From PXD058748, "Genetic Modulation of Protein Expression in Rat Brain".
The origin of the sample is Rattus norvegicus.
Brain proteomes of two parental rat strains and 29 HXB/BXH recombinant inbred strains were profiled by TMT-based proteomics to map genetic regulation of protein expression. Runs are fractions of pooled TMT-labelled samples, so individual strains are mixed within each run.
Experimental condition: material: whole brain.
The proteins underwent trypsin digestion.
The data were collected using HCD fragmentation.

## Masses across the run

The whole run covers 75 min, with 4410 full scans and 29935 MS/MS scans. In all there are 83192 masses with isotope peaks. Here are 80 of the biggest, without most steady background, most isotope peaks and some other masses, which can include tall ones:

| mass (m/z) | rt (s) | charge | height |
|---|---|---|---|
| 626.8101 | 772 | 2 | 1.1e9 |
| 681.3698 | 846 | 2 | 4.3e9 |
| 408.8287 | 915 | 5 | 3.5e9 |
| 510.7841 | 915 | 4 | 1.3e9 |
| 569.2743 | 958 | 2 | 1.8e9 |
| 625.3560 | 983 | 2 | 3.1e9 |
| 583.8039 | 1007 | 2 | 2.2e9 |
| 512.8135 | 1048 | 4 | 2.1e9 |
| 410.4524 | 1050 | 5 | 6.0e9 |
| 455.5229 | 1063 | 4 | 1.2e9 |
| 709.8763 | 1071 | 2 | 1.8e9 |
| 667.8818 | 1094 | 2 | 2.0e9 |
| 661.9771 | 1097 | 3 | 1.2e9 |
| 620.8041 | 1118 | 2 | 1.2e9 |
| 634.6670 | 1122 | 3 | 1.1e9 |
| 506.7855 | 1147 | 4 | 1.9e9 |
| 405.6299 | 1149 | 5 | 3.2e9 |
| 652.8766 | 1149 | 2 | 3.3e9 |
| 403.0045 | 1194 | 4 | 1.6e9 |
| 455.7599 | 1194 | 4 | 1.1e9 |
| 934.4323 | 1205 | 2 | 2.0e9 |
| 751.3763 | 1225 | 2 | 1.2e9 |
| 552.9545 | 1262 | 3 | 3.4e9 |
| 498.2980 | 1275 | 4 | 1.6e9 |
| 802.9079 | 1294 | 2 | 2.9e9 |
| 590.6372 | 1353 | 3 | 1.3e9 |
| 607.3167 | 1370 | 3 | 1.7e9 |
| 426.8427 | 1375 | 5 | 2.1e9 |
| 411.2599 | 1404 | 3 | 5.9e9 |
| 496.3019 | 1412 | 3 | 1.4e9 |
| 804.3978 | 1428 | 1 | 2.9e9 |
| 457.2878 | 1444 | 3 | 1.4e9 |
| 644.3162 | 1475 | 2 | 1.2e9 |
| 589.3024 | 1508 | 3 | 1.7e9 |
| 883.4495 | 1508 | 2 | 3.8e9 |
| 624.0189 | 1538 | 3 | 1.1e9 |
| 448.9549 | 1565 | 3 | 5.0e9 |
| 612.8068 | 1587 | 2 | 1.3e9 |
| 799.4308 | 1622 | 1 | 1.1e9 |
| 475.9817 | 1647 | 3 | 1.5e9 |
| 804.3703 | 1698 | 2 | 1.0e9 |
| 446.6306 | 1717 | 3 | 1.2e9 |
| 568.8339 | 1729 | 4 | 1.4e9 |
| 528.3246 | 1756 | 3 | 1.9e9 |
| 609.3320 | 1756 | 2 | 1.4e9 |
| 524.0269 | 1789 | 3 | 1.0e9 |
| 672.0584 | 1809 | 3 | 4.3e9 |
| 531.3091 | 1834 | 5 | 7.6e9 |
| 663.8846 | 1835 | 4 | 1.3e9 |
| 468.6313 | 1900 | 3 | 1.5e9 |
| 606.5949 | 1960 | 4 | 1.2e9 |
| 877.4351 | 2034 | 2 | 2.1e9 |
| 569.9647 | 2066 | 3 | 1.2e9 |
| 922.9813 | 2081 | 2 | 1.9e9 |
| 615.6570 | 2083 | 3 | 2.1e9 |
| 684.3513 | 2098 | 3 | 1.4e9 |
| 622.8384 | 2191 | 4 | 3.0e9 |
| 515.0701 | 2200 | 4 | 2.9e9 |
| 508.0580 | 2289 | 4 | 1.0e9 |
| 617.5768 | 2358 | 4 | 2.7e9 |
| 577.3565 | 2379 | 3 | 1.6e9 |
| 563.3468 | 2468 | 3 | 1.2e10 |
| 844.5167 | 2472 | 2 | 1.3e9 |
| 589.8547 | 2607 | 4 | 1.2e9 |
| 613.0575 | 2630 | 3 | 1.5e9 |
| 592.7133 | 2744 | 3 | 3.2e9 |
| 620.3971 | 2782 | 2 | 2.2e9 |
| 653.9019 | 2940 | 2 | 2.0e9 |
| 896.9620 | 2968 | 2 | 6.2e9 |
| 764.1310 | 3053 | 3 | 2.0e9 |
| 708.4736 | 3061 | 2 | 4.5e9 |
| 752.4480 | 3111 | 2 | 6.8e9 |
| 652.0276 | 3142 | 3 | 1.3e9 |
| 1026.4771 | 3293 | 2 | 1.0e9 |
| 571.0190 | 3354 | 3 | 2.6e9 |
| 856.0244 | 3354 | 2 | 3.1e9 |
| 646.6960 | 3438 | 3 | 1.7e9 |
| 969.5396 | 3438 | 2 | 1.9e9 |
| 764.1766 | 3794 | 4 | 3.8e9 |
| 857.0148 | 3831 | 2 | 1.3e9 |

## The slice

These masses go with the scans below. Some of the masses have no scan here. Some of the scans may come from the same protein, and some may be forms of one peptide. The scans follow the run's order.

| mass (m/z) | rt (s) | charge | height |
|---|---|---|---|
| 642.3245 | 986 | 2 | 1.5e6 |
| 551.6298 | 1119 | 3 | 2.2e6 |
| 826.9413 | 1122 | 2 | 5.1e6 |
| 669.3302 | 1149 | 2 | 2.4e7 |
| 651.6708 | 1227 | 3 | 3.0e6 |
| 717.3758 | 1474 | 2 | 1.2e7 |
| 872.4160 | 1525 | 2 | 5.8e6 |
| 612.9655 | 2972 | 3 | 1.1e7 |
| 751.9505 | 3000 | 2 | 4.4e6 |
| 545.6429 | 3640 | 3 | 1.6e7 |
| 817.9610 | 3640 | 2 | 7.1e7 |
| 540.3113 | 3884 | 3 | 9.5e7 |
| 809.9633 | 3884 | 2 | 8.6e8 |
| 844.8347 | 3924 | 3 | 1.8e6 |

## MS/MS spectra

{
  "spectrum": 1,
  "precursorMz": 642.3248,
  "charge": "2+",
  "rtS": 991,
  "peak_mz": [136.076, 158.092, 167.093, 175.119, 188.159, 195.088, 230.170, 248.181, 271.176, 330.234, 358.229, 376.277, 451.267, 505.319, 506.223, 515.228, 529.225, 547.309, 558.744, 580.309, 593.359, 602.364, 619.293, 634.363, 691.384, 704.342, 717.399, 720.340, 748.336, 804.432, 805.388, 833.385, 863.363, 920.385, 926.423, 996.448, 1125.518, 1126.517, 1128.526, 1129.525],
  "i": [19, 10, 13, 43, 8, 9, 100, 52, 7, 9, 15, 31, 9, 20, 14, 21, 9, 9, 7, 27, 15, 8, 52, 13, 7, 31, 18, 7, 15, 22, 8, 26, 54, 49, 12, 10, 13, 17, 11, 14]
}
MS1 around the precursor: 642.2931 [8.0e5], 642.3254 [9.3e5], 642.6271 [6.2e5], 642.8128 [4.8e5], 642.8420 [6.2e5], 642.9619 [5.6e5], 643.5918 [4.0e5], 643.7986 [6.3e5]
Annotation:
- y1, 175.12
- y3, 451.27
- y4, 580.31
- y8, 926.42
- b1, 358.23
- b5, 704.34
- b6, 833.39
- b7, 996.45
- y1-NH3, 158.09
- y2-NH3, 271.18
- a1, 330.23
- a6, 805.39
- Y immonium, 136.08
- cleaved tag, 230.17
Best match: [TMT6plex]-QSGSDEYLR
ID confidence: very strong, 99%
Protein: Spermatogenesis-associated protein 2 (Spata2, Q66HP6)

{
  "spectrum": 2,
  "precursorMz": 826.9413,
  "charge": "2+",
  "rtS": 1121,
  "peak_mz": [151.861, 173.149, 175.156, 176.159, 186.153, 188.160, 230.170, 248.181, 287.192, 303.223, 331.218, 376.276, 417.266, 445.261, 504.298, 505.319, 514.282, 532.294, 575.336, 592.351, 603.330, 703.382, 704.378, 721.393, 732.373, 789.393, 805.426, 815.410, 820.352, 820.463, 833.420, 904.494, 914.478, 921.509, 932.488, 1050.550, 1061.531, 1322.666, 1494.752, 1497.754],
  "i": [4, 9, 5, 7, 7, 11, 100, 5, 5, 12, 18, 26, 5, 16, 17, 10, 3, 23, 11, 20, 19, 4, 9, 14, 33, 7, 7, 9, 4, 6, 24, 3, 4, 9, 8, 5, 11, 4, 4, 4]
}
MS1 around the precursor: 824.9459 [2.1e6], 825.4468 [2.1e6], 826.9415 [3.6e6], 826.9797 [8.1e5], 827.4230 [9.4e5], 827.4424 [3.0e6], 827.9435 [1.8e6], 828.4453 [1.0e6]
Annotation:
- y1, 376.28
- y2, 505.32
- y3, 592.35
- y4, 721.39
- y5, 820.46
- y6, 921.51
- y7, 1050.55
- y10, 1322.67
- b1, 331.22
- b2, 445.26
- b3, 532.29
- b4, 603.33
- b5, 732.37
- b6, 833.42
- b7, 932.49
- b8, 1061.53
- y4-H2O, 703.38
- b3-H2O, 514.28
- b6-H2O, 815.41
- b7-H2O, 914.48
- a1, 303.22
- a2, 417.27
- a3, 504.30
- a4, 575.34
- a5, 704.38
- a6, 805.43
- a7, 904.49
- cleaved tag, 230.17
Best match: [TMT6plex]-TNSAETVESEK[TMT6plex]
ID confidence: very strong, 99%
Protein: Ubiquitin carboxyl-terminal hydrolase MINDY-1 (Mindy1, Q5BJQ2)

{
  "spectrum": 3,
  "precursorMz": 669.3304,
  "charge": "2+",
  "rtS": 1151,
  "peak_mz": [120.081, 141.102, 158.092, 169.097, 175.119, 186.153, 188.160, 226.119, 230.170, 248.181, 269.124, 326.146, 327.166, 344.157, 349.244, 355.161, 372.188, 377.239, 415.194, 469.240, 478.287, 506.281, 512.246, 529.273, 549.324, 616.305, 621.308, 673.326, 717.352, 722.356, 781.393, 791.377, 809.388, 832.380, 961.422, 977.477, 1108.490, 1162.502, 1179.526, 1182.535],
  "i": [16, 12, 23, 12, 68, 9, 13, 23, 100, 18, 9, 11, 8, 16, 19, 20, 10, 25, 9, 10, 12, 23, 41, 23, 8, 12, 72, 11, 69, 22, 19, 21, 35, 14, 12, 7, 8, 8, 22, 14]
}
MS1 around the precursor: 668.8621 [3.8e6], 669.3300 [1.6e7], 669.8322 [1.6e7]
Annotation:
- y1, 175.12
- y5, 529.27
- y6, 616.31
- y7, 717.35
- y8, 832.38
- y9, 961.42
- b1, 377.24
- b2, 506.28
- b3, 621.31
- b4, 722.36
- b5, 809.39
- b7, 977.48
- y1-NH3, 158.09
- y3-NH3, 344.16
- y4-NH3, 415.19
- y5-NH3, 512.25
- b5-H2O, 791.38
- a1, 349.24
- a2, 478.29
- a5, 781.39
- internal PA-CO, 141.10
- internal PA, 169.10
- internal PAG, 226.12
- internal PAGE, 355.16
- F immonium, 120.08
- cleaved tag, 230.17
Best match: [TMT6plex]-FEDTSPAGER
ID confidence: very strong, 99%
Protein: Heat shock protein 75 kDa, mitochondrial (Trap1, Q5XHZ0)

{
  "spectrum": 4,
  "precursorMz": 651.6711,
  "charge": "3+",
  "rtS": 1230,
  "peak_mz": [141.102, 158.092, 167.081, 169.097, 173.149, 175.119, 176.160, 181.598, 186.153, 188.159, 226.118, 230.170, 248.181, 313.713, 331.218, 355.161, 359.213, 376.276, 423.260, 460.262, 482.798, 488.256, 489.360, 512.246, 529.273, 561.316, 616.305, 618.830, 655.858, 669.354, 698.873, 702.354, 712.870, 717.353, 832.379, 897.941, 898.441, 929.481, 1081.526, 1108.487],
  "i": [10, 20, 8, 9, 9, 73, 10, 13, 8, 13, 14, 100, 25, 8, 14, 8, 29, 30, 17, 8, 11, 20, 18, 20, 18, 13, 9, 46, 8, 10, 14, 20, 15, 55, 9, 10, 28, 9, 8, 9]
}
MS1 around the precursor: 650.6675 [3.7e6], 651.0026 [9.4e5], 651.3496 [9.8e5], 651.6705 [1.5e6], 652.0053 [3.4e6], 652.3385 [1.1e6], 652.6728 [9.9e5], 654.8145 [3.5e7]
Against scan 3, the neutral mass is about 615.35 Da heavier. Shared peaks include that scan's y1, y5, y6, y7 and y8.
Annotation:
- y1, 175.12
- y5, 529.27
- y6, 616.31
- y7, 717.35
- y8, 832.38
- y10, 1108.49
- b1, 359.21
- b2, 488.26
- b3²⁺, 423.26
- b5²⁺, 561.32
- b6²⁺, 618.83
- b7²⁺, 669.35
- b8²⁺, 712.87
- y1-NH3, 158.09
- y5-NH3, 512.25
- a1, 331.22
- a2, 460.26
- internal PA-CO, 141.10
- internal PA, 169.10
- internal PAG, 226.12
- internal PAGE, 355.16
- cleaved tag, 230.17
Best match: [TMT6plex]-EEK[TMT6plex]FEDTSPAGER
ID confidence: very strong, 99%
Protein: Heat shock protein 75 kDa, mitochondrial (Trap1, Q5XHZ0)

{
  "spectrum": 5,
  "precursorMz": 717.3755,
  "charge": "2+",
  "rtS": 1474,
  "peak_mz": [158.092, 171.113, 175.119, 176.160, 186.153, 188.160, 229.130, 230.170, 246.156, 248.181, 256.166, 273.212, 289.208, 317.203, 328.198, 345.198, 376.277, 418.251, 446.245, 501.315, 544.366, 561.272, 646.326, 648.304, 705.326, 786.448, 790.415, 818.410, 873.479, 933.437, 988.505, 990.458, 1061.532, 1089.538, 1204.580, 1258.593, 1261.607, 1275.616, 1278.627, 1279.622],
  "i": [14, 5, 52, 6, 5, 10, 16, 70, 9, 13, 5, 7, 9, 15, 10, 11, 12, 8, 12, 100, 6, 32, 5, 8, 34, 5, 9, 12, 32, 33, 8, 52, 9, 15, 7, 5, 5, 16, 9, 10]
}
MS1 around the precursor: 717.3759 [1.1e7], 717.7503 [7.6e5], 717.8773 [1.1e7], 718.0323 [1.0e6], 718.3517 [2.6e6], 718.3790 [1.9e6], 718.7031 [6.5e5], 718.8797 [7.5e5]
Annotation:
- y1, 175.12
- y2, 246.16
- y5, 501.32
- y8, 786.45
- y9, 873.48
- y10, 988.51
- b1, 317.20
- b2, 446.25
- b3, 561.27
- b4, 648.30
- b5, 705.33
- b6, 818.41
- b7, 933.44
- b8, 990.46
- y1-NH3, 158.09
- y2-NH3, 229.13
- y3-NH3, 328.20
- a1, 289.21
- a2, 418.25
- a6, 790.42
- internal GL, 171.11
- internal GVV, 256.17
- cleaved tag, 230.17
Best match: [TMT6plex]-SEDSGLDGVVAR
ID confidence: very strong, 99%
Protein: Ubiquitin carboxyl-terminal hydrolase 19 (Usp19, Q6J1Y9)

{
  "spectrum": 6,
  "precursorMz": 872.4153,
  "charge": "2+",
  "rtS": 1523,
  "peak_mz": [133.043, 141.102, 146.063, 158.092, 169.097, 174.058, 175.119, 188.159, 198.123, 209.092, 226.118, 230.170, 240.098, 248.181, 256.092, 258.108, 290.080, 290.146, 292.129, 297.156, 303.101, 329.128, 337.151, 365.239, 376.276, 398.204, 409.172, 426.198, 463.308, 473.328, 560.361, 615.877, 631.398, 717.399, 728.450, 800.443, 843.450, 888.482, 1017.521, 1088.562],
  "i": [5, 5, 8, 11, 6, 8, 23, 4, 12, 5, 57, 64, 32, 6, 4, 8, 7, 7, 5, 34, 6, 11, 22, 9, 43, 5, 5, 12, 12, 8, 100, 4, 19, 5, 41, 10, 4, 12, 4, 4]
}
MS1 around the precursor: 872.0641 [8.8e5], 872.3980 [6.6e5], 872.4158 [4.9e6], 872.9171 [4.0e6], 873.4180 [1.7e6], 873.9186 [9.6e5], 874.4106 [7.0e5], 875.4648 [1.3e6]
Annotation:
- y1, 376.28
- y2, 463.31
- y3, 560.36
- y4, 631.40
- y5, 728.45
- y6, 888.48
- y7, 1017.52
- y8, 1088.56
- b1, 174.06
- b2, 303.10
- a1, 146.06
- internal PQA, 297.16
- internal C[Carbamidomethyl]PA, 329.13
- internal PQAE, 426.20
- C(cam) immonium, 133.04
- cleaved tag, 230.17
Best match: [Acetyl]-MEQPQAEC[Carbamidomethyl]PAPSK[TMT6plex]
ID confidence: very strong, 99%
Protein: Ubiquitin carboxyl-terminal hydrolase MINDY-1 (Mindy1, Q5BJQ2)

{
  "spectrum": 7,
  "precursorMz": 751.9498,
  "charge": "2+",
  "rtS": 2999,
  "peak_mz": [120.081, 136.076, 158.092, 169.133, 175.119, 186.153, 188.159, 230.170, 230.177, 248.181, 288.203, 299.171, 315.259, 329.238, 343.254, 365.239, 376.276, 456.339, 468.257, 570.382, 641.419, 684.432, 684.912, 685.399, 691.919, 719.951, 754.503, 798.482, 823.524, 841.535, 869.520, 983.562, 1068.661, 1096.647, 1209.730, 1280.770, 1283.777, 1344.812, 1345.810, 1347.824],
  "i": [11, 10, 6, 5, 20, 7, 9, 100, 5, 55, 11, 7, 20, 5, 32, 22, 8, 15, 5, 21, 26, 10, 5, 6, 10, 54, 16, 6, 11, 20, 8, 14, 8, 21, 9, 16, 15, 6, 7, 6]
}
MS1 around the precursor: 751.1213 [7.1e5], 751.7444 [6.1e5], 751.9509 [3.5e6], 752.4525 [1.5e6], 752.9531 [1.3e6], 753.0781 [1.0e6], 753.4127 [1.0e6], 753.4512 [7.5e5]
Annotation:
- y1, 175.12
- y2, 288.20
- b1, 343.25
- b2, 456.34
- b3, 570.38
- b4, 641.42
- b5, 754.50
- b6, 841.54
- b8, 1068.66
- y1-NH3, 158.09
- y6-CH4SO, 685.40
- y7-CH4SO, 798.48
- y8-CH4SO, 869.52
- y9-CH4SO, 983.56
- y10-CH4SO, 1096.65
- b6-H2O, 823.52
- a1, 315.26
- precursor-CH4SO²⁺, 719.95
- internal LNA, 299.17
- cleaved tag, 230.17
Best match: [TMT6plex]-LLNALSLNM[Oxidation]IR
ID confidence: very strong, 99%
Protein: 3-hydroxyisobutyryl-CoA hydrolase, mitochondrial (Hibch, Q5XIE6)

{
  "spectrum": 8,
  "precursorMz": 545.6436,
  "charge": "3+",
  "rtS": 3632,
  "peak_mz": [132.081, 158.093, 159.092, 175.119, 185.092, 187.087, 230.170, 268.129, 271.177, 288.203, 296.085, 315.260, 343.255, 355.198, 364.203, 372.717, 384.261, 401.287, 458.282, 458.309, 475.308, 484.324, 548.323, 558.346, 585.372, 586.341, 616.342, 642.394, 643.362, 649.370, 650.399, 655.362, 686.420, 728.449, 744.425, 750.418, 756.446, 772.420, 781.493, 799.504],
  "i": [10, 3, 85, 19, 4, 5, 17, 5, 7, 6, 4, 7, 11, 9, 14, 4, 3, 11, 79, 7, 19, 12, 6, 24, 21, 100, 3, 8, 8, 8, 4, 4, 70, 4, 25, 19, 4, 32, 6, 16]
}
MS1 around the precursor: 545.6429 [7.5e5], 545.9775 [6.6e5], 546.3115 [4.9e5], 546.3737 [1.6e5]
Annotation:
- y1, 175.12
- y2, 288.20
- y3, 401.29
- y4, 548.32
- y5, 649.37
- y6, 750.42
- b1, 343.26
- b2, 458.28
- b3, 586.34
- b4, 772.42
- y1-NH3, 158.09
- y2-NH3, 271.18
- y3-NH3, 384.26
- y4-CH4SO, 484.32
- y5-CH4SO, 585.37
- y6-CH4SO, 686.42
- y7-CH4SO, 799.50
- a1, 315.26
- a3, 558.35
- a4, 744.43
- W immonium, 159.09
- cleaved tag, 230.17
Best match: [TMT6plex]-LDQWLTTM[Oxidation]LLR
ID confidence: very strong, 99%
Protein: Beta-soluble NSF attachment protein (Napb, P85969) (or a close relative)

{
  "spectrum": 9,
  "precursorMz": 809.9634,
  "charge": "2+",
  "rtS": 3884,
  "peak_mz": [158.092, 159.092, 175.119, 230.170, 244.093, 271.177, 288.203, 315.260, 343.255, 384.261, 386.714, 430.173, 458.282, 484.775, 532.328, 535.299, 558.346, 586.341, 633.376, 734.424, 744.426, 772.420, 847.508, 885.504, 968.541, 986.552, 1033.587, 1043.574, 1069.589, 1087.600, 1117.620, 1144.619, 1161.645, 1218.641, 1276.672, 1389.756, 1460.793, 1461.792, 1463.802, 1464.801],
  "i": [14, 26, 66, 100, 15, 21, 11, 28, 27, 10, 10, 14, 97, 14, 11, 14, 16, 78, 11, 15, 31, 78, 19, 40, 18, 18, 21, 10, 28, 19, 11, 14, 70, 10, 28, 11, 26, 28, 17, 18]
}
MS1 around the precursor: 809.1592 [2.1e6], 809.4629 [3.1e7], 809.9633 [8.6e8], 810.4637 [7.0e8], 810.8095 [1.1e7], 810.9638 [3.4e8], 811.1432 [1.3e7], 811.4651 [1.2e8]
Compared with scan 8, this peptide measures about 16.00 Da lighter. Shared peaks include scan 8's b1, b2, b3, b4, y1 and y2. Moved by the same mass: scan 8's y4 to 532.33, y5 to 633.38, y6 to 734.42.
Annotation:
- y1, 175.12
- y2, 288.20
- y4, 532.33
- y5, 633.38
- y6, 734.42
- y7, 847.51
- y8, 1033.59
- y9, 1161.65
- y10, 1276.67
- b1, 343.26
- b2, 458.28
- b3, 586.34
- b4, 772.42
- b5, 885.50
- b6, 986.55
- b7, 1087.60
- b8, 1218.64
- y1-NH3, 158.09
- y2-NH3, 271.18
- y3-NH3, 384.26
- y9-NH3, 1144.62
- b6-H2O, 968.54
- b7-H2O, 1069.59
- a1, 315.26
- a3, 558.35
- a4, 744.43
- internal DQ, 244.09
- internal DQW, 430.17
- W immonium, 159.09
- cleaved tag, 230.17
Best match: [TMT6plex]-LDQWLTTMLLR
ID confidence: very strong, 99%
Protein: Beta-soluble NSF attachment protein (Napb, P85969) (or a close relative)

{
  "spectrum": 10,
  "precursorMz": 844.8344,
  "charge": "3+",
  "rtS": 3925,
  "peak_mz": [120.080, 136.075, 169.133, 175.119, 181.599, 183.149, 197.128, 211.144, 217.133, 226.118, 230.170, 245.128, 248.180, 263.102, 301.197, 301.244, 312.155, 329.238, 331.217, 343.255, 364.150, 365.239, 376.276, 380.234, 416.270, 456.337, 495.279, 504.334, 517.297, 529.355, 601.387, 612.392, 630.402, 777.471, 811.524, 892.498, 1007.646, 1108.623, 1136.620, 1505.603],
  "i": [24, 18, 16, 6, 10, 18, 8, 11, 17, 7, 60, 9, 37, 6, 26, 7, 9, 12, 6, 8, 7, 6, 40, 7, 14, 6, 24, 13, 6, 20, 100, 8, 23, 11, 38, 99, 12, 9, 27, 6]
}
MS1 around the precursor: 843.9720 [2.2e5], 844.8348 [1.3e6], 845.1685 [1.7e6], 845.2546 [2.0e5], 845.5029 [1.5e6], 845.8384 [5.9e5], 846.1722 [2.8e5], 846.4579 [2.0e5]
Annotation:
- y1, 376.28
- y2, 504.33
- y3, 601.39
- y3²⁺, 301.20
- y5, 811.52
- y7, 1007.65
- b1, 329.24
- b2, 416.27
- b3, 529.36
- b4, 630.40
- b5, 777.47
- b6, 892.50
- b8, 1136.62
- b4-H2O, 612.39
- a1, 301.24
- a8, 1108.62
- internal PV-CO, 169.13
- internal LP-CO, 183.15
- internal PV, 197.13
- internal LP, 211.14
- internal PF-CO, 217.13
- internal PQ, 226.12
- internal PF, 245.13
- internal FD, 263.10
- internal TFD, 364.15
- F immonium, 120.08
- Y immonium, 136.08
- cleaved tag, 230.17
Best match: [TMT6plex]-VSITFDPFLYLPVPLPQK[TMT6plex]
ID confidence: very strong, 99%
Protein: Ubiquitin carboxyl-terminal hydrolase 19 (Usp19, Q6J1Y9)

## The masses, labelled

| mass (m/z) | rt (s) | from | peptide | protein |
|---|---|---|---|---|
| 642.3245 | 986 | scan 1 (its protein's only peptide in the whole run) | [TMT6plex]-QSGSDEYLR | Spata2 (rests on one peptide) |
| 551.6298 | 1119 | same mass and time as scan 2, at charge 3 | [TMT6plex]-TNSAETVESEK[TMT6plex] | Mindy1 |
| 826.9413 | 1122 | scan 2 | [TMT6plex]-TNSAETVESEK[TMT6plex] | Mindy1 |
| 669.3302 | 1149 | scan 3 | [TMT6plex]-FEDTSPAGER | Trap1 |
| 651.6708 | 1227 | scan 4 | [TMT6plex]-EEK[TMT6plex]FEDTSPAGER | Trap1 |
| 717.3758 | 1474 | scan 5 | [TMT6plex]-SEDSGLDGVVAR | Usp19 |
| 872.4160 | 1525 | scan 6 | [Acetyl]-MEQPQAEC[Carbamidomethyl]PAPSK[TMT6plex] | Mindy1 |
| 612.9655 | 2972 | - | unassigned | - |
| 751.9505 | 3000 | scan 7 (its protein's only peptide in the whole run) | [TMT6plex]-LLNALSLNM[Oxidation]IR | Hibch (rests on one peptide) |
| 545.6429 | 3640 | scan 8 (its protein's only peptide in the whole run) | [TMT6plex]-LDQWLTTM[Oxidation]LLR | Napb (or a close relative) (rests on one peptide) |
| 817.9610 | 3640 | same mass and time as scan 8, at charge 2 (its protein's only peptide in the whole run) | [TMT6plex]-LDQWLTTM[Oxidation]LLR | Napb (or a close relative) (rests on one peptide) |
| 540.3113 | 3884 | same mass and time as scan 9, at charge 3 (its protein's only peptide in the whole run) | [TMT6plex]-LDQWLTTMLLR | Napb (or a close relative) (rests on one peptide) |
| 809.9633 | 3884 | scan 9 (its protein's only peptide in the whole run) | [TMT6plex]-LDQWLTTMLLR | Napb (or a close relative) (rests on one peptide) |
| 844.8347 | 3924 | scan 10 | [TMT6plex]-VSITFDPFLYLPVPLPQK[TMT6plex] | Usp19 |

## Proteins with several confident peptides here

- Scans 2 and 6: 2 peptides of Ubiquitin carboxyl-terminal hydrolase MINDY-1 (Mindy1, Q5BJQ2). These scans cover residues 1-24 of its 482 residues.
- Scans 3 and 4: 2 peptides of Heat shock protein 75 kDa, mitochondrial (Trap1, Q5XHZ0). These scans cover residues 563-575 of its 706 residues.
- Scans 5 and 10: 2 peptides of Ubiquitin carboxyl-terminal hydrolase 19 (Usp19, Q6J1Y9). These scans cover residues 473-484 and 701-718 of its 1357 residues.